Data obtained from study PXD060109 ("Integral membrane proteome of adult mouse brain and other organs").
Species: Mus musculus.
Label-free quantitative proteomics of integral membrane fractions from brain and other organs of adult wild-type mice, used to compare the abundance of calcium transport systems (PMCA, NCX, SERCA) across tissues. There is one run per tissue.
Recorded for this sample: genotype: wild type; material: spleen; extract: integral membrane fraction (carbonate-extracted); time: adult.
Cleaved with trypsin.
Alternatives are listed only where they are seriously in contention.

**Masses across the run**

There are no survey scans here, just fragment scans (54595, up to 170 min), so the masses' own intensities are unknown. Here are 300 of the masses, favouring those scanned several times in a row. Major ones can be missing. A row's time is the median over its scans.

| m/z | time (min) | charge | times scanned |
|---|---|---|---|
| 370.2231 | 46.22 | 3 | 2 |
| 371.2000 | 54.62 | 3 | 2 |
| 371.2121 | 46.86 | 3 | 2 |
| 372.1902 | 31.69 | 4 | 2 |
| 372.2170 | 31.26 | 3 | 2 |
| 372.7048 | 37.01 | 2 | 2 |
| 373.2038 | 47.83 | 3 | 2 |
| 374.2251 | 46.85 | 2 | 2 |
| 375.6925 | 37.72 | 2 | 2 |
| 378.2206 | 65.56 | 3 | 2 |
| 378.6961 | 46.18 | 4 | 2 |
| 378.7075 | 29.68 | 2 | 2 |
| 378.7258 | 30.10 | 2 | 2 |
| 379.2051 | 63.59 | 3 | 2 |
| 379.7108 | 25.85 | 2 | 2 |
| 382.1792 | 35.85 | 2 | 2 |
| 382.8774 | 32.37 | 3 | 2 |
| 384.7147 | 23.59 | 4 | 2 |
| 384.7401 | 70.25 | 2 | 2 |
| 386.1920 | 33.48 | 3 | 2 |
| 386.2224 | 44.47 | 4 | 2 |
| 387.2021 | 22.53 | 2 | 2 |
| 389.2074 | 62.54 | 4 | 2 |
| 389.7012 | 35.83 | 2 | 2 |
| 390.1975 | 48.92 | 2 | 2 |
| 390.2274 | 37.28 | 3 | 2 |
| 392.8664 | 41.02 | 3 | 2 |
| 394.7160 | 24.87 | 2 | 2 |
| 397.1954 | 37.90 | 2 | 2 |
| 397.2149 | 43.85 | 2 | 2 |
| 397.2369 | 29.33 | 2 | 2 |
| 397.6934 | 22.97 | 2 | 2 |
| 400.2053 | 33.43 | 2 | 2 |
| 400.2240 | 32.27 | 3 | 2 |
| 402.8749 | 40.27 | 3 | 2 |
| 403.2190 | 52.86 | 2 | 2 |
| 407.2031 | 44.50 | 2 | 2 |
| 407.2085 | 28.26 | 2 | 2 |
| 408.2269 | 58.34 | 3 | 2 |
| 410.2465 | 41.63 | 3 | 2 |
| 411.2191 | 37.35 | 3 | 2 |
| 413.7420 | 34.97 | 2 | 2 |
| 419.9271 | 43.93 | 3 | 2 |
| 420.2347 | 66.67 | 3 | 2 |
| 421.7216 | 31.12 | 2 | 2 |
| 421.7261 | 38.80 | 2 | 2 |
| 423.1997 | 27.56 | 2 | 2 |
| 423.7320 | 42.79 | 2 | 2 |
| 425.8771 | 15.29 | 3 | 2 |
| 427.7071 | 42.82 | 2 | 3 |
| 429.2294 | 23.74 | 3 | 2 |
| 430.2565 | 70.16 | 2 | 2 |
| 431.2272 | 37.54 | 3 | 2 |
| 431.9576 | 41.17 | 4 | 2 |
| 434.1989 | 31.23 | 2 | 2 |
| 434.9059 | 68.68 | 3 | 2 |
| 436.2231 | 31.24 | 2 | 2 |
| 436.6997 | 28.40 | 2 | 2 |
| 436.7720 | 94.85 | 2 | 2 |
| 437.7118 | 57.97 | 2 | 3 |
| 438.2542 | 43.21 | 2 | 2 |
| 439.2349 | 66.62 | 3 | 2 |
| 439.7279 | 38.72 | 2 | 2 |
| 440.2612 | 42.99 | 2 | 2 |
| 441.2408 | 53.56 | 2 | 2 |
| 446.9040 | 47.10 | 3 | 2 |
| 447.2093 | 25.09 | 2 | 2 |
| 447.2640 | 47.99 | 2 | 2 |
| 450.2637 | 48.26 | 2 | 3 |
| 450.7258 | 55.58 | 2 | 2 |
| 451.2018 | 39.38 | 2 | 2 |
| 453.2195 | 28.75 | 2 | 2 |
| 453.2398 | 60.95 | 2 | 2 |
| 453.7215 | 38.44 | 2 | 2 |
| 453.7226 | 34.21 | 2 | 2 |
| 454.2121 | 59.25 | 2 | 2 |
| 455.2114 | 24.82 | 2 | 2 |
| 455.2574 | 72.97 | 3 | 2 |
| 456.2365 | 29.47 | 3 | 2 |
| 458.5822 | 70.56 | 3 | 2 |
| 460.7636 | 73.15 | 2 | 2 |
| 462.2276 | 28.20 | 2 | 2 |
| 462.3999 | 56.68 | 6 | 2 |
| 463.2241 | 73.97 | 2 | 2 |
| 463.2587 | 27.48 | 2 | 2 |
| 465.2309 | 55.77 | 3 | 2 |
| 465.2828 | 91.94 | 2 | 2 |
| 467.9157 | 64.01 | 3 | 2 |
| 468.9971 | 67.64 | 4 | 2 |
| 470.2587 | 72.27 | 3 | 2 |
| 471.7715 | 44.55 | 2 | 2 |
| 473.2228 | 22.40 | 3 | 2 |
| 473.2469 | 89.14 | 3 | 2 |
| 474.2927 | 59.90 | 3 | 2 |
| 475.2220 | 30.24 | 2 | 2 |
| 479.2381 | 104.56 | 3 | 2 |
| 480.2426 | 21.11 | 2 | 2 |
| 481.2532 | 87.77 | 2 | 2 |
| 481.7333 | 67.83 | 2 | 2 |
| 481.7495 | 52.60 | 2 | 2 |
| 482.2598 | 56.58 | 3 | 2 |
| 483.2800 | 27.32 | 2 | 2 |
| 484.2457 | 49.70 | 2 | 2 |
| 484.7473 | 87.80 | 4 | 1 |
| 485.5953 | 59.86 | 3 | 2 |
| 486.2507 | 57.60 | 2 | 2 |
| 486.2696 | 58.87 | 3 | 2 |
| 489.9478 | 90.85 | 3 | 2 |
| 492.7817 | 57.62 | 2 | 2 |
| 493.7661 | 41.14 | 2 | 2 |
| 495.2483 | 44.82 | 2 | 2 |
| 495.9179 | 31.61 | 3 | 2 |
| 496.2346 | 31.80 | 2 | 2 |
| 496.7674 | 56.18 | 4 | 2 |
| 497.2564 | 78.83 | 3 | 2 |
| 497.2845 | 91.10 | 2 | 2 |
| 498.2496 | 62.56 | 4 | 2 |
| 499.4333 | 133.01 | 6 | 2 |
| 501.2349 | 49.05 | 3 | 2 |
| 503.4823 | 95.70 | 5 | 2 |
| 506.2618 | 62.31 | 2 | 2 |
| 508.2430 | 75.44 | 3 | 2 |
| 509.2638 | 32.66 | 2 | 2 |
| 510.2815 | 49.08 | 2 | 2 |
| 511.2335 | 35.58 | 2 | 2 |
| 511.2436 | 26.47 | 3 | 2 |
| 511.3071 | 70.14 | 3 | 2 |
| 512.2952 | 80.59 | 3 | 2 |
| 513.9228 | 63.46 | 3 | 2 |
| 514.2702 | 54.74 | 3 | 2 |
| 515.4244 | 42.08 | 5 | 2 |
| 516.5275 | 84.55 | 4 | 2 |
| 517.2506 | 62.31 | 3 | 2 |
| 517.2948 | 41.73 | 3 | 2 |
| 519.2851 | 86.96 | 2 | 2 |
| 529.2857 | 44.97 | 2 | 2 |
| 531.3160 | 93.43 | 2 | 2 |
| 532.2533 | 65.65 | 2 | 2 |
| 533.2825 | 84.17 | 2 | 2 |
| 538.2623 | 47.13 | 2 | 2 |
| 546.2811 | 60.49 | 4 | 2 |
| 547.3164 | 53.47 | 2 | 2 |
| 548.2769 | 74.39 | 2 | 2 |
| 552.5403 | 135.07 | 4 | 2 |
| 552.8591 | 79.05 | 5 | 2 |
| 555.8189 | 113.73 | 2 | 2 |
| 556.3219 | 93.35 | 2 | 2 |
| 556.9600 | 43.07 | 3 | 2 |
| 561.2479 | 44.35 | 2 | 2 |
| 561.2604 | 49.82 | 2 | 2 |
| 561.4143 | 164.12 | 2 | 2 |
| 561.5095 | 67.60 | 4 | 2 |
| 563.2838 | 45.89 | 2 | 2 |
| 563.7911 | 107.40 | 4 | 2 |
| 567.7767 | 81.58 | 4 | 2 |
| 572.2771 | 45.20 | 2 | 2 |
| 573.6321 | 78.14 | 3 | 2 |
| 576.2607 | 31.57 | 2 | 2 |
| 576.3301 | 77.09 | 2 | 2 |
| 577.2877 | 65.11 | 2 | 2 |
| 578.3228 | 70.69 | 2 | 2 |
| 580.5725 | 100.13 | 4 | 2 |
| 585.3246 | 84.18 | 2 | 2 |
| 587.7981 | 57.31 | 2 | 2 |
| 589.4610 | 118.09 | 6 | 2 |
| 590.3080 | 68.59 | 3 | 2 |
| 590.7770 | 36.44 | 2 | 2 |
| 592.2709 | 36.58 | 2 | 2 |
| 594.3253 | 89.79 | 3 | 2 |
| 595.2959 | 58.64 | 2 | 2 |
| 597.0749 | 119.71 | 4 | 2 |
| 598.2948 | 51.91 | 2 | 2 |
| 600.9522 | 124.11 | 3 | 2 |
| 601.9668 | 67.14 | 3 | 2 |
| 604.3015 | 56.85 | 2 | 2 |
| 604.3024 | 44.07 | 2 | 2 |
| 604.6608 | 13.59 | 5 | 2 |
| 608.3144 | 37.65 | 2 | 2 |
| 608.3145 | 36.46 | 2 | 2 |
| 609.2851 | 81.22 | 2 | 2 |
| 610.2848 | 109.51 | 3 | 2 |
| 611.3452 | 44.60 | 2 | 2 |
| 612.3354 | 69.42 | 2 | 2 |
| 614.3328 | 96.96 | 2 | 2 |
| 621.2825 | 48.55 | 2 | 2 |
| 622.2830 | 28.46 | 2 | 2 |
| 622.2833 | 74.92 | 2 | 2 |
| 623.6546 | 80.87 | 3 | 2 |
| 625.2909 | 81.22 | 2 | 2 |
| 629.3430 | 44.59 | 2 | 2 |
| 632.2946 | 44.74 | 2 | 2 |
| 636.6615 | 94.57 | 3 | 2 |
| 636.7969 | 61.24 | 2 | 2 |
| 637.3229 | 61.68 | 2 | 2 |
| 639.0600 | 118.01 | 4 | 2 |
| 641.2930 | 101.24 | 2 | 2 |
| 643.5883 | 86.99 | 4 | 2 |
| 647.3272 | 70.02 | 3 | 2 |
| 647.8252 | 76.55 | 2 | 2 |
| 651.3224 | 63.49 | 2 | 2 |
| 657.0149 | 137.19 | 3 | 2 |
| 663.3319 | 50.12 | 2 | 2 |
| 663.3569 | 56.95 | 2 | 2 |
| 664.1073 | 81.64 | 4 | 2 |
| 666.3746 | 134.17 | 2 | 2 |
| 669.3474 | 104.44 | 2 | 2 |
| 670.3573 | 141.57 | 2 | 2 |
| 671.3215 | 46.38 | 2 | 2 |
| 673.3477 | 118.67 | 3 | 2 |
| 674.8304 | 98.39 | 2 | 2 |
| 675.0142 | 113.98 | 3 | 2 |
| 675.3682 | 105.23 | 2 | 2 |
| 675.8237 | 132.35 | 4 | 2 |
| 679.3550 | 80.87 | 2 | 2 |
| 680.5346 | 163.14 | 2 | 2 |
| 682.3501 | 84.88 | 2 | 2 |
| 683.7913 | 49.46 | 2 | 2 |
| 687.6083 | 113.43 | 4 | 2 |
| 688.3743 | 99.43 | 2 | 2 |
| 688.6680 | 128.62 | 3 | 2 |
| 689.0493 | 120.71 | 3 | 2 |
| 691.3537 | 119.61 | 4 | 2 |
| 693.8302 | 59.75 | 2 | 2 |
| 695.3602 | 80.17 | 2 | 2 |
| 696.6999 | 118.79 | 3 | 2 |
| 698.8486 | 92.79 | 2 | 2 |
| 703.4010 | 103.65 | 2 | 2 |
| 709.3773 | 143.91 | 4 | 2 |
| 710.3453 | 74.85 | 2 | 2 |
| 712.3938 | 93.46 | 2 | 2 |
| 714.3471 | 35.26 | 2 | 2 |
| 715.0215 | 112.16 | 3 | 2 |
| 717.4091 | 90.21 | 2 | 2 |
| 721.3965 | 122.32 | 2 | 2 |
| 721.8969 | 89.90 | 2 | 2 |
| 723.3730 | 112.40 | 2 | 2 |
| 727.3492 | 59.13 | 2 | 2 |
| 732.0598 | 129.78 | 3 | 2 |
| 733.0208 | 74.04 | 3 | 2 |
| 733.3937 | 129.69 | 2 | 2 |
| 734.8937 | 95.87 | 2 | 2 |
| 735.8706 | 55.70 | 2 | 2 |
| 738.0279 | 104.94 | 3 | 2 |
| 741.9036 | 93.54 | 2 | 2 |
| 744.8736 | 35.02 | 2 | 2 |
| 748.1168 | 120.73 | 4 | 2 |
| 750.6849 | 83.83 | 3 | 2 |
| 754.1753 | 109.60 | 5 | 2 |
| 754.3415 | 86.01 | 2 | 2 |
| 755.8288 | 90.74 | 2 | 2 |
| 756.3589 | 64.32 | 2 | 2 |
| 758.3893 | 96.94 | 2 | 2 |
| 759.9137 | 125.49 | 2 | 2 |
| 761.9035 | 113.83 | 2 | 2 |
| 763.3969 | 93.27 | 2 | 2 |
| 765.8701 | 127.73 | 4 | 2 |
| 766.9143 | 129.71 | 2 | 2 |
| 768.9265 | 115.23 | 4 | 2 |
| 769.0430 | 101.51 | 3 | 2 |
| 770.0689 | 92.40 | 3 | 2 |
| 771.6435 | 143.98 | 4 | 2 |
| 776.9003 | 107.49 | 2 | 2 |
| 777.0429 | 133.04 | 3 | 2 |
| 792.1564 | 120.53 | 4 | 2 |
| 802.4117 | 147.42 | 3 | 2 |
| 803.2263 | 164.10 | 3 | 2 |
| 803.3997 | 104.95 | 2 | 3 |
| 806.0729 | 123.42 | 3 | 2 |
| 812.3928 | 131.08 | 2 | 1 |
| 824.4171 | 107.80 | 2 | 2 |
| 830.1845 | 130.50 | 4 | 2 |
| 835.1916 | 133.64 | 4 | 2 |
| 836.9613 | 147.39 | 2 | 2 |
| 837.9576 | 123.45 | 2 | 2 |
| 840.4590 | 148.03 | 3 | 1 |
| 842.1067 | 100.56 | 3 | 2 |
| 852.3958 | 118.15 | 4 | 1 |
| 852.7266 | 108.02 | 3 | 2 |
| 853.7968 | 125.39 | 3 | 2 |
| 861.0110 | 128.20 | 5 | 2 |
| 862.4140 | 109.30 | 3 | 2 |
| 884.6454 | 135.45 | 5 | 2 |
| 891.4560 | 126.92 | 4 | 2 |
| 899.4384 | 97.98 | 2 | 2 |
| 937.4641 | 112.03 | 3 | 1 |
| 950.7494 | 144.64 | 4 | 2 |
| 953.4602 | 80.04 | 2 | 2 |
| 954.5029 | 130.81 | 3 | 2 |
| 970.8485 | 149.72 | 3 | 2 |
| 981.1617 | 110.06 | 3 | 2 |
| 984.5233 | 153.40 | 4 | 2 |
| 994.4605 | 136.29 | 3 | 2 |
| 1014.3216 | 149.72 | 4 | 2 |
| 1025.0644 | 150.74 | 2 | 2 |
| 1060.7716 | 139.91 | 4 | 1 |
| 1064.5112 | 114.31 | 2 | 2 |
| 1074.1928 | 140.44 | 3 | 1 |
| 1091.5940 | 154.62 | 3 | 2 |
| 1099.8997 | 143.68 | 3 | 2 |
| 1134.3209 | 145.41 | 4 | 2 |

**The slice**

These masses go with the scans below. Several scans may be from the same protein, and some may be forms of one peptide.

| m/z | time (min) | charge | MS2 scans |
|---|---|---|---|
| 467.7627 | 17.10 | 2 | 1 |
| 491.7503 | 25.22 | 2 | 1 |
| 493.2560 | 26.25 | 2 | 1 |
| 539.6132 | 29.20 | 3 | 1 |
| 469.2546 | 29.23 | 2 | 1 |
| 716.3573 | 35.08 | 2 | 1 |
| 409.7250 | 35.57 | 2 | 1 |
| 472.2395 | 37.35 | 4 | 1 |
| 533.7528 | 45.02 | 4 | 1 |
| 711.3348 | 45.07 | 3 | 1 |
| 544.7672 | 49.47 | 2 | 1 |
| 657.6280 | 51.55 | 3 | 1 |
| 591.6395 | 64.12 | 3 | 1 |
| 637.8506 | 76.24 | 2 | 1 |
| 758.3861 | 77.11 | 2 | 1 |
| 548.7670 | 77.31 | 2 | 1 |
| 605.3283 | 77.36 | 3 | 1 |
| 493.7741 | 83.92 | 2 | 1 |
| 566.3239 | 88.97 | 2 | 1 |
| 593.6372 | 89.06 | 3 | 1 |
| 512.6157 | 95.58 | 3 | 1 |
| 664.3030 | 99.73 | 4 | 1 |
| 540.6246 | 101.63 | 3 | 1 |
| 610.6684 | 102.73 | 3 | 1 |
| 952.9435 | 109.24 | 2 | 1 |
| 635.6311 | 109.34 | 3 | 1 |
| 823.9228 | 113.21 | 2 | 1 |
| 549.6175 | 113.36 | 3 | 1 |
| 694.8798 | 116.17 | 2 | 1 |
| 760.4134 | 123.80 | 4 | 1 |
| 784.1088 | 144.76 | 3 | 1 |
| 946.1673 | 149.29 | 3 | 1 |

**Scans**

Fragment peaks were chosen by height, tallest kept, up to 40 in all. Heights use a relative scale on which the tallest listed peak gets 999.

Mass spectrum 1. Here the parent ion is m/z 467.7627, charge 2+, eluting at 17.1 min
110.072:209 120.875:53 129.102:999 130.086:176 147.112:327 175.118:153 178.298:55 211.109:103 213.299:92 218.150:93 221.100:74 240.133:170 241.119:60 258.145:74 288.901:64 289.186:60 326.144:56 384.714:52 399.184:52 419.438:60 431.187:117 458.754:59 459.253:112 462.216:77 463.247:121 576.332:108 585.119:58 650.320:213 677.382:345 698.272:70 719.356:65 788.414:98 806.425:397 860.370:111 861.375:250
Fragment assignments: {"147.112": "y(1)", "218.150": "y(2)", "289.186": "y(3)", "463.247": "y(5)", "576.332": "y(6)", "677.382": "y(7)", "806.425": "y(8)", "258.145": "b(2)", "788.414": "b(8)", "129.102": "y(1)-H2O", "130.086": "y(1)-NH3", "240.133": "b(2)-H2O", "241.119": "b(2)-NH3", "458.754": "prec-H2O²⁺", "459.253": "prec-NH3²⁺"}
Proposed sequence: KETLSSAAK, probability 0.99

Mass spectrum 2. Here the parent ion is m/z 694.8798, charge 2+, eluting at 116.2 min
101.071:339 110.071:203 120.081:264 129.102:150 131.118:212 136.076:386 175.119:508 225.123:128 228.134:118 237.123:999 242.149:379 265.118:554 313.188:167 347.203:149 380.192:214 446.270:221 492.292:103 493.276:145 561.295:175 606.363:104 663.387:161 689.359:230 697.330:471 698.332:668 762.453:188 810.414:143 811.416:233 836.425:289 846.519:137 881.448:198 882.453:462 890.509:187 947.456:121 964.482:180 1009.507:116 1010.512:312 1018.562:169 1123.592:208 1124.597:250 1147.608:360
Fragment assignments: {"175.119": "y(1)", "492.292": "y(4)", "846.519": "y(7)", "1018.562": "y(9)", "1147.608": "y(10)", "242.149": "b(2)", "225.123": "b(2)-NH3", "101.071": "Q immonium", "120.081": "F immonium"}
Proposed sequence: LQEGDLQLGFLR, probability 0.90
Probably mixed in: ELHLLGVQVQQFQDVATR/3 at m/z 694.38, with y(3) 347.203, b(3) 380.192, y(4) 446.270, b(4) 493.276, y(5) 561.295, b(5) 606.363, y(6) 689.359, b(7) 762.453, y(7) 836.425, b(8) 890.509, y(8) 964.482

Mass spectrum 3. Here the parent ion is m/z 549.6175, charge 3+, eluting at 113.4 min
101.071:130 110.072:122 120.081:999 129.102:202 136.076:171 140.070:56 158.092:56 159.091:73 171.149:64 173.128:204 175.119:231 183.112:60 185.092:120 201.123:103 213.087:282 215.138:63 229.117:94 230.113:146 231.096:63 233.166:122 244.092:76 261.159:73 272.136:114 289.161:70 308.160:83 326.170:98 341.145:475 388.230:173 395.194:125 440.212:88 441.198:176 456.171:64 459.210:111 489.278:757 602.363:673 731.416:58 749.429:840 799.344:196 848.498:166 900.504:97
Fragment assignments: {"175.119": "y(1)", "289.161": "y(2)", "388.230": "y(3)", "489.278": "y(4)", "602.363": "y(5)", "749.429": "y(6)", "848.498": "y(7)", "231.096": "b(2)", "459.210": "b(4)", "799.344": "b(7)", "158.092": "y(1)-NH3", "272.136": "y(2)-NH3", "731.416": "y(6)-H2O", "213.087": "b(2)-H2O", "326.170": "b(3)-H2O", "441.198": "b(4)-H2O", "173.128": "internal-TV-CO", "183.112": "internal-TV-H2O", "201.123": "internal-TV", "215.138": "internal-TL", "229.117": "internal-LD", "233.166": "internal-FL-CO", "244.092": "internal-DQ", "261.159": "internal-FL", "341.145": "internal-PDQ", "440.212": "internal-PDQV", "456.171": "internal-DPDQ", "101.071": "Q immonium", "120.081": "F immonium"}
Proposed sequence: ETLDPDQVFLTVNR, probability 0.99

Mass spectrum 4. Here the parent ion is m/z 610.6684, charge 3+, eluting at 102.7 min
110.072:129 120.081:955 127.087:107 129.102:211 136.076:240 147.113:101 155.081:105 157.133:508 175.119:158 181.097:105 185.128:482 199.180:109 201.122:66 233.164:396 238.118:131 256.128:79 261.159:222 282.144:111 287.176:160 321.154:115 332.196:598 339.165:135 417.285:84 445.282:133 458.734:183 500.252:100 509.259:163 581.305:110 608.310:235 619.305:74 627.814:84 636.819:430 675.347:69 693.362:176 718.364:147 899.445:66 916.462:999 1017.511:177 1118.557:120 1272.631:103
Fragment assignments: {"175.119": "y(1)", "581.305": "y(5)", "718.364": "y(6)", "916.462": "y(8)", "458.734": "y(8)²⁺", "1017.511": "y(9)", "509.259": "y(9)²⁺", "1118.557": "y(10)", "608.310": "y(11)²⁺", "1272.631": "y(12)", "636.819": "y(12)²⁺", "693.362": "y(13)²⁺", "185.128": "b(2)", "332.196": "b(3)", "445.282": "b(4)", "500.252": "y(9)-H2O²⁺", "627.814": "y(12)-H2O²⁺", "157.133": "a(2)", "417.285": "a(4)", "127.087": "internal-GP-CO", "155.081": "internal-GP", "233.164": "internal-LF-CO", "238.118": "internal-GPT-H2O", "256.128": "internal-GPT", "261.159": "internal-LF", "110.072": "H immonium", "120.081": "F immonium"}
Proposed sequence: ALFIIGPTTPTHTGTFR, probability 0.99

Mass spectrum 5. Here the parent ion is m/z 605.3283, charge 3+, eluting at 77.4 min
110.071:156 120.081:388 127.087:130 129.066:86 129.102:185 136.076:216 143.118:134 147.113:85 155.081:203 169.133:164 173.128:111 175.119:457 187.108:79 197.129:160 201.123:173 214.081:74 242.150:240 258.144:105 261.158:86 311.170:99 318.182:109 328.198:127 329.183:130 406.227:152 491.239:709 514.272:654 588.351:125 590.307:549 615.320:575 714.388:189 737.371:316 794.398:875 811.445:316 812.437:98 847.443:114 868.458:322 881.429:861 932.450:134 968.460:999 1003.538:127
Fragment assignments: {"175.119": "y(1)", "514.272": "y(4)", "615.320": "y(5)", "714.388": "y(6)", "811.445": "y(7)", "406.227": "y(7)²⁺", "868.458": "y(8)", "847.443": "b(7)", "1003.538": "b(9)", "110.071": "H immonium", "120.081": "F immonium", "136.076": "Y immonium"}
Proposed sequence: KYHALFSVGPVTPNQR, probability 0.90

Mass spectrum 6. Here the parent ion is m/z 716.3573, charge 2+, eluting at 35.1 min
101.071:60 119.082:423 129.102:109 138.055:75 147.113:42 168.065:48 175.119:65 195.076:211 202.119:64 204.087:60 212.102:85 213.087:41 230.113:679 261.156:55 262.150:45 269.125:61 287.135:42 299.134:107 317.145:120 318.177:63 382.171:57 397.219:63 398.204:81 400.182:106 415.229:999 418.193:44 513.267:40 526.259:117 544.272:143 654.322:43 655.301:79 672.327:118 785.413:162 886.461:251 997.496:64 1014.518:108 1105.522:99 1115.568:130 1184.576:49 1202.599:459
Fragment assignments: {"147.113": "y(1)", "261.156": "y(2)", "318.177": "y(3)", "415.229": "y(4)", "544.272": "y(5)", "672.327": "y(6)", "785.413": "y(7)", "886.461": "y(8)", "1014.518": "y(9)", "1115.568": "y(10)", "1202.599": "y(11)", "230.113": "b(2)", "317.145": "b(3)", "418.193": "b(4)", "129.102": "y(1)-H2O", "397.219": "y(4)-H2O", "398.204": "y(4)-NH3", "526.259": "y(5)-H2O", "654.322": "y(6)-H2O", "655.301": "y(6)-NH3", "997.496": "y(9)-NH3", "212.102": "b(2)-H2O", "213.087": "b(2)-NH3", "299.134": "b(3)-H2O", "400.182": "b(4)-H2O", "202.119": "a(2)", "269.125": "internal-PGN", "101.071": "Q immonium"}
Proposed sequence: TQSTQTLQEPGNK, probability 0.99

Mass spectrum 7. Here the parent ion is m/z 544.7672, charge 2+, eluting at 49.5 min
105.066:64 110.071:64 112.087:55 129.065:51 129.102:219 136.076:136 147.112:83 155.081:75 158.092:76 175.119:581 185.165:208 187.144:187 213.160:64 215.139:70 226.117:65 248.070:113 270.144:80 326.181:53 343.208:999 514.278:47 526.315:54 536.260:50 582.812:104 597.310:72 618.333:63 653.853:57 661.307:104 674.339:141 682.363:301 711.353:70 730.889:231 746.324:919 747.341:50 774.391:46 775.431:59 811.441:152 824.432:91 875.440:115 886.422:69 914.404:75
Fragment assignments: {"175.119": "y(1)", "343.208": "y(3)", "248.070": "b(2)", "746.324": "b(6)", "158.092": "y(1)-NH3", "326.181": "y(3)-NH3", "597.310": "y(5)-NH3", "711.353": "y(6)-NH3", "824.432": "y(7)-NH3", "112.087": "R-NH3 immonium"}
Proposed sequence: SC(+57.02)LNRDPAR, probability 0.60

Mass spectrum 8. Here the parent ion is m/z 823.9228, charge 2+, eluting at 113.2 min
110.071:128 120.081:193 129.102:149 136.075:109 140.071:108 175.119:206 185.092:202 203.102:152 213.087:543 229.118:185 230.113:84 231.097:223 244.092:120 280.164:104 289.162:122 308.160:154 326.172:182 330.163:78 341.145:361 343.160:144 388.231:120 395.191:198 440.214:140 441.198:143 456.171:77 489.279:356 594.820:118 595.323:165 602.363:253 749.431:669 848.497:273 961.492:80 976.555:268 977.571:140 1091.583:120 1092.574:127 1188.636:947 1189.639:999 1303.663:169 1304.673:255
The same neutral mass as scan 3, at another charge and at about the same time. Recurring here: that scan's b(2), y(1), y(2), y(3), y(4), y(5), y(6) and y(7).
Fragment assignments: {"175.119": "y(1)", "289.162": "y(2)", "388.231": "y(3)", "489.279": "y(4)", "602.363": "y(5)", "749.431": "y(6)", "848.497": "y(7)", "976.555": "y(8)", "1091.583": "y(9)", "1188.636": "y(10)", "594.820": "y(10)²⁺", "1303.663": "y(11)", "231.097": "b(2)", "213.087": "b(2)-H2O", "326.172": "b(3)-H2O", "441.198": "b(4)-H2O", "203.102": "a(2)", "229.118": "internal-LD", "244.092": "internal-DQ", "330.163": "internal-TLD", "341.145": "internal-PDQ", "343.160": "internal-DQV", "440.214": "internal-PDQV", "456.171": "internal-DPDQ", "120.081": "F immonium", "595.323": "y(10)²⁺ 13C", "1189.639": "y(10) 13C", "1304.673": "y(11) 13C"}
Proposed sequence: ETLDPDQVFLTVNR, probability 0.99

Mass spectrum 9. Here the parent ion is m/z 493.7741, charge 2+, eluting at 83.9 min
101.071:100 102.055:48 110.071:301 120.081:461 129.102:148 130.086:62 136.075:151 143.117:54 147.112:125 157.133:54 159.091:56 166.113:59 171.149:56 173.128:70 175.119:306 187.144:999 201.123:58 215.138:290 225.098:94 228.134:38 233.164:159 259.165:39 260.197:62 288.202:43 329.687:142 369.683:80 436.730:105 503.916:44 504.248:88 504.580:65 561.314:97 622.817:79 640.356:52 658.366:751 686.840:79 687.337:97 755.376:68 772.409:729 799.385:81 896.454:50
Fragment assignments: {"175.119": "y(1)", "288.202": "y(2)", "561.314": "y(4)", "658.366": "y(5)", "329.687": "y(5)²⁺", "772.409": "y(6)", "215.138": "b(2)", "640.356": "y(5)-H2O", "755.376": "y(6)-NH3", "187.144": "a(2)", "228.134": "internal-LN", "159.091": "W immonium"}
Proposed sequence: TLNPSWLR, probability 0.99

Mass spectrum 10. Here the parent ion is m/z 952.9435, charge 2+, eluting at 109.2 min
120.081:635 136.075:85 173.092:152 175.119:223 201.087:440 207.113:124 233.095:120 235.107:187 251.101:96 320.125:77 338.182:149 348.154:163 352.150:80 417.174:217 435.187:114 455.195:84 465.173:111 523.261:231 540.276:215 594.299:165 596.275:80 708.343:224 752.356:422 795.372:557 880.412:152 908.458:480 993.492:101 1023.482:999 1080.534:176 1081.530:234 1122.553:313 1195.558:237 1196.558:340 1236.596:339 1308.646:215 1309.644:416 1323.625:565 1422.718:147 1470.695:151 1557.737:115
Fragment assignments: {"175.119": "y(1)", "338.182": "y(2)", "523.261": "y(4)", "594.299": "y(5)", "708.343": "y(6)", "795.372": "y(7)", "908.458": "y(8)", "1023.482": "y(9)", "1122.553": "y(10)", "1236.596": "y(11)", "1323.625": "y(12)", "1470.695": "y(13)", "1557.737": "y(14)", "201.087": "b(2)", "348.154": "b(3)", "435.187": "b(4)", "417.174": "b(4)-H2O", "173.092": "a(2)", "207.113": "internal-FS-CO", "235.107": "internal-FS", "120.081": "F immonium", "136.075": "Y immonium"}
Proposed sequence: AEFSFSNVDLSNAGQYR, probability 0.99

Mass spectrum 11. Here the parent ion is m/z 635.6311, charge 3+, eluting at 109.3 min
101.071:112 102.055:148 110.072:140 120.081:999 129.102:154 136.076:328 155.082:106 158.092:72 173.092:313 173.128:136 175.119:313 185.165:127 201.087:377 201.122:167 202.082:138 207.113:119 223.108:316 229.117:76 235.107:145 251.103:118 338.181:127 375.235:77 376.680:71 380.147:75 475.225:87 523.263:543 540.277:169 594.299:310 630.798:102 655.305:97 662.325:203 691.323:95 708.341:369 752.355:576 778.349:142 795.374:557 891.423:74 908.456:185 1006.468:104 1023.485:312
The same neutral mass as scan 10, at another charge and at about the same time. The peaks in common include scan 10's y(1), y(2), y(4), y(5), y(6), y(7), y(8) and y(9).
Fragment assignments: {"175.119": "y(1)", "338.181": "y(2)", "523.263": "y(4)", "594.299": "y(5)", "708.341": "y(6)", "795.374": "y(7)", "908.456": "y(8)", "1023.485": "y(9)", "201.087": "b(2)", "158.092": "y(1)-NH3", "778.349": "y(7)-NH3", "891.423": "y(8)-NH3", "1006.468": "y(9)-NH3", "173.092": "a(2)", "173.128": "internal-LS-CO", "201.122": "internal-LS", "202.082": "internal-SN", "207.113": "internal-FS-CO", "229.117": "internal-DL", "235.107": "internal-FS", "101.071": "Q immonium", "102.055": "E immonium", "120.081": "F immonium", "136.076": "Y immonium"}
Proposed sequence: AEFSFSNVDLSNAGQYR, probability 0.99

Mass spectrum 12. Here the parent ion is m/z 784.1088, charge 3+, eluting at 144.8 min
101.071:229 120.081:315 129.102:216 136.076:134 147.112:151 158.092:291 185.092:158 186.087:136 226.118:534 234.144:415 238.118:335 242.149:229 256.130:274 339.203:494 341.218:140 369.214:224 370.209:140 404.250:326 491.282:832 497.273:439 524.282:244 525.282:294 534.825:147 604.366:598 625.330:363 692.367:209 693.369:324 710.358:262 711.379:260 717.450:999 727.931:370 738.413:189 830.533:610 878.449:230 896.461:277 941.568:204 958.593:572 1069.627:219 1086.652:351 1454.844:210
Fragment assignments: {"147.112": "y(1)", "234.144": "y(2)", "404.250": "y(4)", "491.282": "y(5)", "604.366": "y(6)", "717.450": "y(7)", "830.533": "y(8)", "958.593": "y(9)", "1086.652": "y(10)", "1454.844": "y(14)", "727.931": "y(14)²⁺", "186.087": "b(2)", "524.282": "b(5)", "710.358": "b(6)", "896.461": "b(8)", "129.102": "y(1)-H2O", "941.568": "y(9)-NH3", "1069.627": "y(10)-NH3", "534.825": "y(10)-H2O²⁺", "878.449": "b(8)-H2O", "158.092": "a(2)", "185.092": "internal-PS", "226.118": "internal-PQ", "238.118": "internal-PSA-H2O", "242.149": "internal-QL", "256.130": "internal-PSA", "339.203": "internal-PQL", "369.214": "internal-PSAL", "370.209": "internal-LQQ", "497.273": "internal-PSALQ", "525.282": "internal-PQLW", "625.330": "internal-PSALQQ", "711.379": "internal-PQLWSV", "101.071": "Q immonium"}
Proposed sequence: NAPQLWSVPSALQQILISGLSK, probability 0.99

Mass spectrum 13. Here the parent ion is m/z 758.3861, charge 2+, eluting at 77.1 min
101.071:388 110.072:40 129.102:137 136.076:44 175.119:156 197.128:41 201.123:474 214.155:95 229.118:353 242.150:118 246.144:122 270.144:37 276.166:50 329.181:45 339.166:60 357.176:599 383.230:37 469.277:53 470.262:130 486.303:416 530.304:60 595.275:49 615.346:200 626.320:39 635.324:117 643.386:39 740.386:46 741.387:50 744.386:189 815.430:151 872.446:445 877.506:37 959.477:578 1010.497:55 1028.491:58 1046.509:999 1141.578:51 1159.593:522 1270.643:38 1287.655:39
Fragment assignments: {"175.119": "y(1)", "276.166": "y(2)", "486.303": "y(4)", "615.346": "y(5)", "744.386": "y(6)", "815.430": "y(7)", "872.446": "y(8)", "959.477": "y(9)", "1046.509": "y(10)", "1159.593": "y(11)", "1287.655": "y(12)", "229.118": "b(2)", "357.176": "b(3)", "470.262": "b(4)", "469.277": "y(4)-NH3", "1028.491": "y(10)-H2O", "1141.578": "y(11)-H2O", "635.324": "y(12)-H2O²⁺", "339.166": "b(3)-H2O", "201.123": "a(2)", "329.181": "a(3)", "214.155": "internal-LQ-CO", "242.150": "internal-LQ", "101.071": "Q immonium"}
Proposed sequence: DLQLSSGAEEPITR, probability 0.99

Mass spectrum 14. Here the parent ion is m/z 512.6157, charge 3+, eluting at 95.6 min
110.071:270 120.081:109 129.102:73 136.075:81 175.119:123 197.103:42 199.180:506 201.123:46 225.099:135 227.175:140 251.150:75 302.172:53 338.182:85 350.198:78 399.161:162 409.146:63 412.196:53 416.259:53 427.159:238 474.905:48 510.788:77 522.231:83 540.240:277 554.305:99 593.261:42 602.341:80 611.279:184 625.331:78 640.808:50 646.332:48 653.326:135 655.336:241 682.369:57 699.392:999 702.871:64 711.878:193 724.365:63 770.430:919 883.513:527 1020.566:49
Fragment assignments: {"175.119": "y(1)", "416.259": "y(3)", "602.341": "y(4)", "699.392": "y(5)", "350.198": "y(5)²⁺", "770.430": "y(6)", "883.513": "y(7)", "1020.566": "y(8)", "510.788": "y(8)²⁺", "554.305": "y(9)²⁺", "655.336": "y(11)²⁺", "711.878": "y(12)²⁺", "227.175": "b(2)", "653.326": "b(6)", "682.369": "y(5)-NH3", "646.332": "y(11)-H2O²⁺", "702.871": "y(12)-H2O²⁺", "199.180": "a(2)", "625.331": "a(6)", "197.103": "internal-SH-CO", "201.123": "internal-LS", "225.099": "internal-SH", "251.150": "internal-HL", "338.182": "internal-SHL", "412.196": "internal-PWQ", "427.159": "internal-SDSH", "110.071": "H immonium"}
Proposed sequence: ILSDSHLAPWQLR, probability 0.99

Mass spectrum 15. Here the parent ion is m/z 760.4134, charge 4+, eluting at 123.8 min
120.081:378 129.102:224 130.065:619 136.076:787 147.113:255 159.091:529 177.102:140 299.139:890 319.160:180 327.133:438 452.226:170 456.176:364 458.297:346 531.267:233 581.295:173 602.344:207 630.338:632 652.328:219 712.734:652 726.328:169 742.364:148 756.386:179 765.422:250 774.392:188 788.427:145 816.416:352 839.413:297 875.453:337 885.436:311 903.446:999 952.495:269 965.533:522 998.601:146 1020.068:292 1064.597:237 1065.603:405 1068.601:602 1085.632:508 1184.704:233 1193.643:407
Fragment assignments: {"147.113": "y(1)", "458.297": "y(4)", "998.601": "y(9)", "1085.632": "y(10)", "1184.704": "y(11)", "1020.068": "y(19)²⁺", "1068.601": "y(20)²⁺", "712.734": "y(20)³⁺", "531.267": "b(4)", "630.338": "b(5)", "816.416": "b(6)", "903.446": "b(7)", "452.226": "b(7)²⁺", "129.102": "y(1)-H2O", "885.436": "b(7)-H2O", "602.344": "a(5)", "875.453": "a(7)", "136.076": "Y immonium", "159.091": "W immonium"}
Proposed sequence: NRPYVWSPPSESVELLVSGNLQKPTIK, probability 0.90

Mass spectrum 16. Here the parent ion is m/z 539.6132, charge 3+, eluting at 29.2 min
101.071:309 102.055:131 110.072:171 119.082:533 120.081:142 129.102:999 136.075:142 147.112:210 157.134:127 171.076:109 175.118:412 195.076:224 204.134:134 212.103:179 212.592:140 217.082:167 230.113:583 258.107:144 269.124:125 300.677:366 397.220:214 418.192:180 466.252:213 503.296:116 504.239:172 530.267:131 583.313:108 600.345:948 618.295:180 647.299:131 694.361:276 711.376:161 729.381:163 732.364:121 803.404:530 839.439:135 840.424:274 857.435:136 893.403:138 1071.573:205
Against scan 6, this peptide measures about 185.12 Da heavier. The peaks in common include scan 6's b(2), b(4) and y(1). Moved by the same mass: scan 6's y(3) to 503.296 (y(5) here), y(4) to 600.345 (y(6) here), y(5) to 729.381 (y(7) here), y(6) to 857.435 (y(8) here), y(8) to 1071.573 (y(10) here).
Fragment assignments: {"147.112": "y(1)", "204.134": "y(2)", "503.296": "y(5)", "600.345": "y(6)", "300.677": "y(6)²⁺", "729.381": "y(7)", "857.435": "y(8)", "1071.573": "y(10)", "694.361": "y(13)²⁺", "230.113": "b(2)", "418.192": "b(4)", "647.299": "b(6)", "129.102": "y(1)-H2O", "583.313": "y(6)-NH3", "711.376": "y(7)-H2O", "839.439": "y(8)-H2O", "840.424": "y(8)-NH3", "212.103": "b(2)-H2O", "258.107": "internal-QE", "269.124": "internal-PGN", "397.220": "internal-PGNK", "101.071": "Q immonium", "102.055": "E immonium"}
Proposed sequence: TQSTQTLQEPGNKGK, probability 0.99

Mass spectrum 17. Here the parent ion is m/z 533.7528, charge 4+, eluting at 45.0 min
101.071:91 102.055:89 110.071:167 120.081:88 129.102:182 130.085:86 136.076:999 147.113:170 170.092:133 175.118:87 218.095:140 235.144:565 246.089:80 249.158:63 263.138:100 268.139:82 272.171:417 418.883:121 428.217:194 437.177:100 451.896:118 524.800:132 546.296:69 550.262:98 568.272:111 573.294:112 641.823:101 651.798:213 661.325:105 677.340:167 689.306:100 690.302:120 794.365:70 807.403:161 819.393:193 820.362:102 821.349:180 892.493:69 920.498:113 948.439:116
Fragment assignments: {"147.113": "y(1)", "546.296": "y(4)", "661.325": "y(5)", "819.393": "y(7)", "948.439": "y(8)", "651.798": "y(11)²⁺", "263.138": "b(2)", "129.102": "y(1)-H2O", "130.085": "y(1)-NH3", "235.144": "a(2)", "101.071": "Q immonium", "102.055": "E immonium", "110.071": "H immonium", "136.076": "Y immonium"}
Proposed sequence: YVETSHLPEQEGTDENRK, probability 0.90

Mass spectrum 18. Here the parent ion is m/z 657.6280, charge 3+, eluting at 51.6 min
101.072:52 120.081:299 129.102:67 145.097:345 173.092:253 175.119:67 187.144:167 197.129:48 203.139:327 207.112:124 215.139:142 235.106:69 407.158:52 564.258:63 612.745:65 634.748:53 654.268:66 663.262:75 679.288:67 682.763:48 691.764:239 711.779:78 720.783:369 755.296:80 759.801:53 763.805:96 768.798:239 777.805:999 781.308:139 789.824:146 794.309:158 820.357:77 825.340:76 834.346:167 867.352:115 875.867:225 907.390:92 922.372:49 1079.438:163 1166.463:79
Fragment assignments: {"203.139": "y(2)", "173.092": "b(2)", "922.372": "b(9)", "612.745": "b(12)²⁺", "720.783": "b(14)²⁺", "777.805": "b(15)²⁺", "834.346": "b(16)²⁺", "654.268": "b(13)-H2O²⁺", "711.779": "b(14)-H2O²⁺", "768.798": "b(15)-H2O²⁺", "825.340": "b(16)-H2O²⁺", "875.867": "b(17)-H2O²⁺", "145.097": "a(2)", "187.144": "internal-IT-CO", "197.129": "internal-IT-H2O", "215.139": "internal-IT", "101.072": "Q immonium"}
Proposed sequence: TAGSSEDHHSSQTDNITLA, probability 0.90
Probably mixed in: FSGDLDDQTC(+57.02)R/2 at m/z 657.27, with y(1) 175.119, b(2) 235.106, b(4) 407.158, y(4) 564.258, y(6) 794.309, y(7) 907.390, y(9) 1079.438

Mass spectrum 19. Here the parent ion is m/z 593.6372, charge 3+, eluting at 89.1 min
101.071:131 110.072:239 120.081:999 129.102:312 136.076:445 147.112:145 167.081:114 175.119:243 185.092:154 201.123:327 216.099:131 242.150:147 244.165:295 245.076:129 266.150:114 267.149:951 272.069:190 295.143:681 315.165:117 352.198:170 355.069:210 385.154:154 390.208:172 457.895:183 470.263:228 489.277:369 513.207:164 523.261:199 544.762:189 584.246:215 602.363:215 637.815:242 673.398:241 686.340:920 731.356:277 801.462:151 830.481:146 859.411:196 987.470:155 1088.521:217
Fragment assignments: {"175.119": "y(1)", "523.261": "y(4)", "731.356": "y(6)", "859.411": "y(7)", "987.470": "y(8)", "1088.521": "y(9)", "544.762": "y(9)²⁺", "637.815": "y(11)²⁺", "686.340": "y(12)²⁺", "457.895": "y(12)³⁺", "295.143": "b(2)", "267.149": "a(2)", "167.081": "internal-PS-H2O", "185.092": "internal-PS", "201.123": "internal-VT", "101.071": "Q immonium", "110.072": "H immonium", "120.081": "F immonium", "136.076": "Y immonium"}
Proposed sequence: FFIPSVTQQHAGQYR, probability 0.99

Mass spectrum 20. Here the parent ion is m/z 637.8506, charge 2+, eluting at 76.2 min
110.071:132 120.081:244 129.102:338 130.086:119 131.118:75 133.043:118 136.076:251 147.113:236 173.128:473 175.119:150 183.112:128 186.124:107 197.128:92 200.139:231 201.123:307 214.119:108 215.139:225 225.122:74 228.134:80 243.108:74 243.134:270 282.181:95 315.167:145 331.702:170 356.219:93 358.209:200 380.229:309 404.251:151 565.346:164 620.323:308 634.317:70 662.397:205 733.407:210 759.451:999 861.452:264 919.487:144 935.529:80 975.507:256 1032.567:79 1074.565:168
Fragment assignments: {"147.113": "y(1)", "404.251": "y(4)", "620.323": "y(6)", "733.407": "y(7)", "975.507": "y(9)", "1074.565": "y(10)", "201.123": "b(2)", "129.102": "y(1)-H2O", "130.086": "y(1)-NH3", "183.112": "b(2)-H2O", "282.181": "b(3)-H2O", "173.128": "a(2)"}
Proposed sequence: LSVNQITDTGVK, probability 0.99
Probably mixed in: EILC(+57.02)PPPPPVR/2 at m/z 637.85, with y(1) 175.119, b(2) 243.134, b(3) 356.219, y(5) 565.346, y(6) 662.397, y(7) 759.451, y(9) 1032.567

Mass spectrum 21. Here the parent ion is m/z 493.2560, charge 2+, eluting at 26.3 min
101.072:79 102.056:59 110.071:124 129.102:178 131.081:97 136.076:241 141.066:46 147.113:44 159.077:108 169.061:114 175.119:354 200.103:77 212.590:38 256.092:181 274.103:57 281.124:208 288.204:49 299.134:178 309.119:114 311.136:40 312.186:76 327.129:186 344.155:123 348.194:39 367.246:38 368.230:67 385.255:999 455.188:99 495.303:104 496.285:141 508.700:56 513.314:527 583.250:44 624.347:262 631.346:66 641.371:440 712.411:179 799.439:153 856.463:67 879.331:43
Fragment assignments: {"175.119": "y(1)", "288.204": "y(2)", "385.255": "y(3)", "513.314": "y(4)", "641.371": "y(5)", "712.411": "y(6)", "799.439": "y(7)", "856.463": "y(8)", "274.103": "b(3)", "367.246": "y(3)-H2O", "368.230": "y(3)-NH3", "495.303": "y(4)-H2O", "496.285": "y(4)-NH3", "624.347": "y(5)-NH3", "348.194": "y(6)-NH3²⁺", "169.061": "b(2)-H2O", "256.092": "b(3)-H2O", "327.129": "b(4)-H2O", "455.188": "b(5)-H2O", "583.250": "b(6)-H2O", "102.056": "a(1)", "159.077": "a(2)", "200.103": "internal-AQ", "344.155": "internal-GSAQ", "101.072": "Q immonium"}
Proposed sequence: EGSAQQPLR, probability 0.99

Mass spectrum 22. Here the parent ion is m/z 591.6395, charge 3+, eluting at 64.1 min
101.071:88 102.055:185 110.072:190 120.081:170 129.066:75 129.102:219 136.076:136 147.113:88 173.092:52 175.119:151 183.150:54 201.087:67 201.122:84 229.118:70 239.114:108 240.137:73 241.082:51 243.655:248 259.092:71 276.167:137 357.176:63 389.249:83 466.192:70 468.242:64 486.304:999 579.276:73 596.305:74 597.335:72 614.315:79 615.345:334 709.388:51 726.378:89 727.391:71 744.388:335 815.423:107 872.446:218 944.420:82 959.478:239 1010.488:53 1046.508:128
Compared with scan 13, the neutral mass is about 257.14 Da heavier. The peaks in common include scan 13's y(2), y(4), y(5), y(6), y(7), y(8), y(9) and y(10). Moved by the same mass: scan 13's b(3) to 614.315 (b(5) here), b(4) to 727.391 (b(6) here).
Fragment assignments: {"175.119": "y(1)", "276.167": "y(2)", "389.249": "y(3)", "486.304": "y(4)", "243.655": "y(4)²⁺", "615.345": "y(5)", "744.388": "y(6)", "815.423": "y(7)", "872.446": "y(8)", "959.478": "y(9)", "1046.508": "y(10)", "614.315": "b(5)", "727.391": "b(6)", "597.335": "y(5)-H2O", "726.378": "y(6)-H2O", "240.137": "b(2)-H2O", "468.242": "b(4)-H2O", "596.305": "b(5)-H2O", "709.388": "b(6)-H2O", "102.055": "a(1)", "129.066": "internal-GA", "173.092": "internal-AE-CO", "201.087": "internal-AE", "201.122": "internal-LS", "229.118": "internal-DL", "241.082": "internal-EE-H2O", "259.092": "internal-EE", "357.176": "internal-DLQ", "101.071": "Q immonium"}
Proposed sequence: EKDLQLSSGAEEPITR, probability 0.99

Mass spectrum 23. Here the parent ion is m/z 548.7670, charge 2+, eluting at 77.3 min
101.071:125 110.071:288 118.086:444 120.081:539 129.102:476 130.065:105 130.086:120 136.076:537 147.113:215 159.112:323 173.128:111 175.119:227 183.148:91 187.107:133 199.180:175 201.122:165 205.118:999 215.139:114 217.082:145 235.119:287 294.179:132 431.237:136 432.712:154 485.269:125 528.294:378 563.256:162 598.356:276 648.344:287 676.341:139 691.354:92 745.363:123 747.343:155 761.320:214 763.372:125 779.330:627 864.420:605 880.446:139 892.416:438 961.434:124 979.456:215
Fragment assignments: {"118.086": "y(1)", "205.118": "y(2)", "880.446": "y(8)", "217.082": "b(2)", "779.330": "b(7)", "892.416": "b(8)", "187.107": "y(2)-H2O", "761.320": "b(7)-H2O", "961.434": "b(9)-H2O", "864.420": "a(8)", "120.081": "F immonium"}
Proposed sequence: TDFRDGSISV, probability 0.90
Probably mixed in: KQVEILNQYPHFK/3 at m/z 548.63, with y(1) 147.113, y(2) 294.179, y(3) 431.237, b(4) 485.269, y(4) 528.294, b(5) 598.356, y(5) 691.354

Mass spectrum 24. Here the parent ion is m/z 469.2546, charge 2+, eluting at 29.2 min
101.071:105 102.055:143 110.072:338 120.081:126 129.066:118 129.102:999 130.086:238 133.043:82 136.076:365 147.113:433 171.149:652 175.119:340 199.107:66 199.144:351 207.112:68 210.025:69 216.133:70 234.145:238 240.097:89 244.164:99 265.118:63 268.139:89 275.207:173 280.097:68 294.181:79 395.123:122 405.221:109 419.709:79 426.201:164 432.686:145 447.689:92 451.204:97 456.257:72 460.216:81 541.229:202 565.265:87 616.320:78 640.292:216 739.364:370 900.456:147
Fragment assignments: {"147.113": "y(1)", "275.207": "y(2)", "426.201": "y(3)", "541.229": "y(4)", "640.292": "y(5)", "739.364": "y(6)", "199.144": "b(2)", "129.102": "y(1)-H2O", "130.086": "y(1)-NH3", "171.149": "a(2)", "395.123": "internal-DC(+47.98)K"}
Proposed sequence: VVVVDC(+47.98)KK, probability 0.90

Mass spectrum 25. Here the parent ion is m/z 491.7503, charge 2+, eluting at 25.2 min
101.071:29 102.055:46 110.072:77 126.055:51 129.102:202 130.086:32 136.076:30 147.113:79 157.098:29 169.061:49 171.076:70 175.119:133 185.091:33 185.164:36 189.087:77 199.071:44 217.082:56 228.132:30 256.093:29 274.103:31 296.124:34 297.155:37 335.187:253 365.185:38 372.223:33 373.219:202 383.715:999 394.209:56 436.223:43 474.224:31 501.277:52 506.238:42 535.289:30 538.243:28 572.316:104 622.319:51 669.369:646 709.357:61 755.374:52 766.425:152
Fragment assignments: {"175.119": "y(1)", "373.219": "y(3)", "501.277": "y(4)", "572.316": "y(5)", "669.369": "y(6)", "335.187": "y(6)²⁺", "766.425": "y(7)", "383.715": "y(7)²⁺", "217.082": "b(2)", "199.071": "b(2)-H2O", "296.124": "b(3)-H2O", "102.055": "a(1)", "189.087": "a(2)", "157.098": "internal-SP-CO", "185.091": "internal-SP", "297.155": "internal-PAQ", "394.209": "internal-PPAQ", "101.071": "Q immonium"}
Proposed sequence: ESPPAQPTR, probability 0.99

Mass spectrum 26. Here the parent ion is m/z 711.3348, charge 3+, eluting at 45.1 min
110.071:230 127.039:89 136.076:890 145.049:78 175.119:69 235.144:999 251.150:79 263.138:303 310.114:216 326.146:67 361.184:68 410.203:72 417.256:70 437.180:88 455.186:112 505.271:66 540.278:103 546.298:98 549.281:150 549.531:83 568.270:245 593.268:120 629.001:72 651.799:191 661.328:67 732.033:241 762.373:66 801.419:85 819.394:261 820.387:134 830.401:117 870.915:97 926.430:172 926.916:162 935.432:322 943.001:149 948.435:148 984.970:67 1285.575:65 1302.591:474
The same neutral mass as scan 17, in a different charge state and at about the same time. The peaks in common include scan 17's b(2), y(4), y(5), y(7), y(8) and y(11)²⁺.
Fragment assignments: {"417.256": "y(3)", "546.298": "y(4)", "661.328": "y(5)", "762.373": "y(6)", "819.394": "y(7)", "410.203": "y(7)²⁺", "948.435": "y(8)", "1302.591": "y(11)", "651.799": "y(11)²⁺", "820.387": "y(14)²⁺", "870.915": "y(15)²⁺", "935.432": "y(16)²⁺", "984.970": "y(17)²⁺", "263.138": "b(2)", "830.401": "b(7)", "1285.575": "y(11)-NH3", "926.430": "y(16)-H2O²⁺", "926.916": "y(16)-NH3²⁺", "235.144": "a(2)", "251.150": "internal-HL", "326.146": "internal-TSH", "455.186": "internal-ETSH", "110.071": "H immonium", "136.076": "Y immonium"}
Proposed sequence: YVETSHLPEQEGTDENRK, probability 0.99

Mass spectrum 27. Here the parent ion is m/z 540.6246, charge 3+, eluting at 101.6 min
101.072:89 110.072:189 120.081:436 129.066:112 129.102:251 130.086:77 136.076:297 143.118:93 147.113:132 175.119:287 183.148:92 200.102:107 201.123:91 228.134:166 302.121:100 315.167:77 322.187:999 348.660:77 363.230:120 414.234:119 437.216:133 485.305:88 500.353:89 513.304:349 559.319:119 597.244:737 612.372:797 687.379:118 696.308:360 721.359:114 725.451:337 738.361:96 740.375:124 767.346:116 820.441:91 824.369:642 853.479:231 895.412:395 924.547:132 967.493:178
Fragment assignments: {"175.119": "y(1)", "322.187": "y(2)", "437.216": "y(3)", "597.244": "y(4)", "696.308": "y(5)", "348.660": "y(5)²⁺", "767.346": "y(6)", "824.369": "y(7)", "895.412": "y(8)", "315.167": "b(3)", "414.234": "b(4)", "513.304": "b(5)", "612.372": "b(6)", "725.451": "b(7)", "363.230": "b(7)²⁺", "924.547": "b(10)", "485.305": "a(5)", "101.072": "internal-AG-CO", "129.066": "internal-AG", "200.102": "internal-AGA", "228.134": "internal-GAV", "120.081": "F immonium"}
Proposed sequence: KADVVVLAGAVC(+57.02)DFR, probability 0.99

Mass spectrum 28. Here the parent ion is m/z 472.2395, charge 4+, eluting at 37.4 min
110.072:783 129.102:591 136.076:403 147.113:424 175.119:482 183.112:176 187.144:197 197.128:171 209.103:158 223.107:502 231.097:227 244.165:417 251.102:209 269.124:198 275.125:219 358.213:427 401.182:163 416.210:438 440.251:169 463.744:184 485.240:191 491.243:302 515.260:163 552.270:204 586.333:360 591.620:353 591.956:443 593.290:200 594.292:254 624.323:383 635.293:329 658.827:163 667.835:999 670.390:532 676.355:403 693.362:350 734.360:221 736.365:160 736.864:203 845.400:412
Fragment assignments: {"175.119": "y(1)", "358.213": "y(6)²⁺", "624.323": "y(12)²⁺", "667.835": "y(13)²⁺", "736.365": "y(14)²⁺", "491.243": "y(14)³⁺", "591.620": "y(17)³⁺", "552.270": "b(5)", "658.827": "y(13)-H2O²⁺", "197.128": "b(2)-H2O", "187.144": "a(2)", "110.072": "H immonium", "591.956": "y(17)³⁺ 13C", "736.864": "y(14)²⁺ 13C"}
Proposed sequence: ITEAHSGASTTDSSLRPR, probability 0.90

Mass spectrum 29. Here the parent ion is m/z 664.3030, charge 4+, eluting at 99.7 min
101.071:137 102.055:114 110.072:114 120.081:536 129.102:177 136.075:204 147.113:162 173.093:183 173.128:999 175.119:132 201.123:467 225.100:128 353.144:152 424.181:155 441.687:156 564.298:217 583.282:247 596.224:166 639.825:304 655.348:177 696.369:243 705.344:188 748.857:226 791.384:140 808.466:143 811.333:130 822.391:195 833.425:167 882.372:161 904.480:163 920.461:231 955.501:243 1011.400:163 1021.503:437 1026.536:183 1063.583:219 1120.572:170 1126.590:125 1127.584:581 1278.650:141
Fragment assignments: {"175.119": "y(1)", "583.282": "y(5)", "696.369": "y(6)", "833.425": "y(7)", "920.461": "y(8)", "1021.503": "y(9)", "1120.572": "y(10)", "1278.650": "y(12)", "639.825": "y(12)²⁺", "705.344": "y(13)²⁺", "748.857": "y(14)²⁺", "822.391": "y(15)²⁺", "225.100": "b(2)", "811.333": "b(7)", "882.372": "b(8)", "441.687": "b(8)²⁺", "1011.400": "b(9)", "173.128": "internal-VT-CO", "201.123": "internal-VT", "101.071": "Q immonium", "102.055": "E immonium", "110.072": "H immonium", "120.081": "F immonium", "136.075": "Y immonium"}
Proposed sequence: SHDQQSQAEFSMSAVTSHLSGTYR, probability 0.99

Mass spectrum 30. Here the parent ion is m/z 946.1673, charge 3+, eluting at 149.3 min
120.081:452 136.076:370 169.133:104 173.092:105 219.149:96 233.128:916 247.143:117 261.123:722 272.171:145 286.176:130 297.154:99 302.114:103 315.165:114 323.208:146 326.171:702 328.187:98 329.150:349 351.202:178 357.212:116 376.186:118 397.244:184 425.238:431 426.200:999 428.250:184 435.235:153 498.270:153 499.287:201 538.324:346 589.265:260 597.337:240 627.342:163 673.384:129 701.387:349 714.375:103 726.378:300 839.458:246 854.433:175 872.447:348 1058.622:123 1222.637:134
Fragment assignments: {"329.150": "y(2)", "426.200": "y(3)", "589.265": "y(4)", "173.092": "b(2)", "286.176": "b(3)", "357.212": "b(4)", "428.250": "b(5)", "499.287": "b(6)", "627.342": "b(7)", "714.375": "b(8)", "872.447": "b(10)", "1222.637": "b(14)", "854.433": "b(10)-H2O", "326.171": "internal-PLD", "328.187": "internal-LDV", "351.202": "internal-PGPV", "376.186": "internal-FVE", "425.238": "internal-PLDV", "498.270": "internal-PGPVF", "538.324": "internal-PLDVL", "597.337": "internal-PGPVFV", "701.387": "internal-PLDVLY", "120.081": "F immonium", "136.076": "Y immonium"}
Proposed sequence: TAIAAAQSGTPGPVFVELPLDVLYPYF, probability 0.90

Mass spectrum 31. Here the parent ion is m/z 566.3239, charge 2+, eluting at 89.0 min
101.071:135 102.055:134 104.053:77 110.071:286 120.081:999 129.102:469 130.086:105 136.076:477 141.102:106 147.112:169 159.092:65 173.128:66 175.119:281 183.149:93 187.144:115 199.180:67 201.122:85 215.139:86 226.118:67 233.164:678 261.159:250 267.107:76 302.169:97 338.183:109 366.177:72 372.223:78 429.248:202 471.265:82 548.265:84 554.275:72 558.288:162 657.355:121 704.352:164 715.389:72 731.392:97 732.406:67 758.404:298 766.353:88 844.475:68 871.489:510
Fragment assignments: {"147.112": "y(1)", "372.223": "y(3)", "429.248": "y(4)", "558.288": "y(5)", "657.355": "y(6)", "758.404": "y(7)", "871.489": "y(8)", "261.159": "b(2)", "129.102": "y(1)-H2O", "130.086": "y(1)-NH3", "233.164": "a(2)", "173.128": "internal-TV-CO", "187.144": "internal-LT-CO", "201.122": "internal-TV", "215.139": "internal-LT", "226.118": "internal-PQ", "101.071": "Q immonium", "102.055": "E immonium", "120.081": "F immonium"}
Proposed sequence: FILTVEGPQK, probability 0.99

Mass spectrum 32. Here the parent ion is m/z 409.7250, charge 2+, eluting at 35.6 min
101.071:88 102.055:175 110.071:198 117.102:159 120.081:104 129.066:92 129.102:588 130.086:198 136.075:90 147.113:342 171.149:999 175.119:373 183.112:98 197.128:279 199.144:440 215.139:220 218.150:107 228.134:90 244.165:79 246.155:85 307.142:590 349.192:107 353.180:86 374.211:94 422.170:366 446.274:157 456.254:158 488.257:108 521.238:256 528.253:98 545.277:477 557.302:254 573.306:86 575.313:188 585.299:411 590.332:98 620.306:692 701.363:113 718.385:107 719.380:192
Relative to scan 24, this peptide measures about 119.06 Da lighter. Recurring here: scan 24's b(2) and y(1). Shifted by that mass: scan 24's y(3) to 307.142 (y(2) here), y(4) to 422.170 (y(3) here), y(5) to 521.238 (y(4) here), y(6) to 620.306 (y(5) here).
Fragment assignments: {"147.113": "y(1)", "307.142": "y(2)", "422.170": "y(3)", "521.238": "y(4)", "620.306": "y(5)", "719.380": "y(6)", "199.144": "b(2)", "129.102": "y(1)-H2O", "130.086": "y(1)-NH3", "701.363": "y(6)-H2O", "171.149": "a(2)"}
Proposed sequence: VVVVDC(+57.02)K, probability 0.99

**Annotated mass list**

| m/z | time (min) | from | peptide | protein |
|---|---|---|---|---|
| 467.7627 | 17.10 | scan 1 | KETLSSAAK | Eml4 |
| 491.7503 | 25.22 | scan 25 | ESPPAQPTR | Abcb8 |
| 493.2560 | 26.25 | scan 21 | EGSAQQPLR | Pirb |
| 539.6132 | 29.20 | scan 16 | TQSTQTLQEPGNKGK | Pirb |
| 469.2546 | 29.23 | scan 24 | VVVVDC(+47.98)KK | Timm50 |
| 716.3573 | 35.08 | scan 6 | TQSTQTLQEPGNK | Pirb |
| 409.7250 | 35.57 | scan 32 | VVVVDC(+57.02)K | Timm50 |
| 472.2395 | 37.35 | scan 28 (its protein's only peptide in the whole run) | ITEAHSGASTTDSSLRPR | S1pr4 (rests on one peptide) |
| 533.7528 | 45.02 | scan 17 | YVETSHLPEQEGTDENRK | Igsf6 |
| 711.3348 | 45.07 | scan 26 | YVETSHLPEQEGTDENRK | Igsf6 |
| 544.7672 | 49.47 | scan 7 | SC(+57.02)LNRDPAR (uncertain) | Timm50, if the peptide is right |
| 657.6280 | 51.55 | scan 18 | TAGSSEDHHSSQTDNITLA | P2ry13 |
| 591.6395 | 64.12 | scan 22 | EKDLQLSSGAEEPITR | Pirb |
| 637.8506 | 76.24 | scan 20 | LSVNQITDTGVK | Nod1 |
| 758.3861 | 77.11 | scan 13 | DLQLSSGAEEPITR | Pirb |
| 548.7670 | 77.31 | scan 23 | TDFRDGSISV | Ilvbl |
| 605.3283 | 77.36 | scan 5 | KYHALFSVGPVTPNQR | Pirb |
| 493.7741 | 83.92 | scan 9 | TLNPSWLR | Abcb8 |
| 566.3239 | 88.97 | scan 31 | FILTVEGPQK | Pirb |
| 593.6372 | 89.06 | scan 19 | FFIPSVTQQHAGQYR | a variant or close relative of Pirb |
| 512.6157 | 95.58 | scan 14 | ILSDSHLAPWQLR | P2ry13 |
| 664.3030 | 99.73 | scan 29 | SHDQQSQAEFSMSAVTSHLSGTYR | Pirb |
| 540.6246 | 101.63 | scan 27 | KADVVVLAGAVC(+57.02)DFR | Ilvbl |
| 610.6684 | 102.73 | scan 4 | ALFIIGPTTPTHTGTFR | a variant or close relative of Pirb |
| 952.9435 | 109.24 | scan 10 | AEFSFSNVDLSNAGQYR | Pirb |
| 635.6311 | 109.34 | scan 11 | AEFSFSNVDLSNAGQYR | Pirb |
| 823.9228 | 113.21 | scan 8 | ETLDPDQVFLTVNR | Igsf6 |
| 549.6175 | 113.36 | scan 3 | ETLDPDQVFLTVNR | Igsf6 |
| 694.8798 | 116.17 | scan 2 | LQEGDLQLGFLR | Nod1 |
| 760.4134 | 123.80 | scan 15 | NRPYVWSPPSESVELLVSGNLQKPTIK | Pirb |
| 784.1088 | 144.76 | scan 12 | NAPQLWSVPSALQQILISGLSK | Pirb |
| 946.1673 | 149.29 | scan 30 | TAIAAAQSGTPGPVFVELPLDVLYPYF | Ilvbl |

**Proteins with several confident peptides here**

- Scans 2 and 20: 2 peptides of Nucleotide-binding oligomerization domain-containing protein 1 (Nod1, Q8BHB0). These scans cover residues 489-500 and 735-746 of its 953 residues.
- Scans 3, 8, 17 and 26: 2 peptides of Immunoglobulin superfamily member 6 (Igsf6, P0C6B7). These scans cover residues 94-107 and 212-229 of its 237 residues.
- Scans 4, 5, 6, 10, 11, 12, 13, 15, 16, 19, 21, 22, 29 and 31: 13 peptides of Paired immunoglobulin-like receptor B (Pirb, P97484) or of its close relatives.
- Scans 9 and 25: 2 peptides of Mitochondrial potassium channel ATP-binding subunit (Abcb8, Q9CXJ4). These scans cover residues 100-108 and 522-529 of its 717 residues.
- Scans 14 and 18: 2 peptides of P2Y purinoceptor 13 (P2ry13, Q9D8I2). These scans cover residues 83-95 and 319-337 of its 337 residues.
- Scans 23, 27 and 30: 3 peptides of 2-hydroxyacyl-CoA lyase 2 (Ilvbl, Q8BU33). These scans cover residues 191-217, 343-357 and 623-632 of its 632 residues.
- Scans 24 and 32: 2 peptides of Mitochondrial import inner membrane translocase subunit TIM50 (Timm50, Q9D880). These scans cover residues 244-251 of its 353 residues. Scan 7 may belong here too.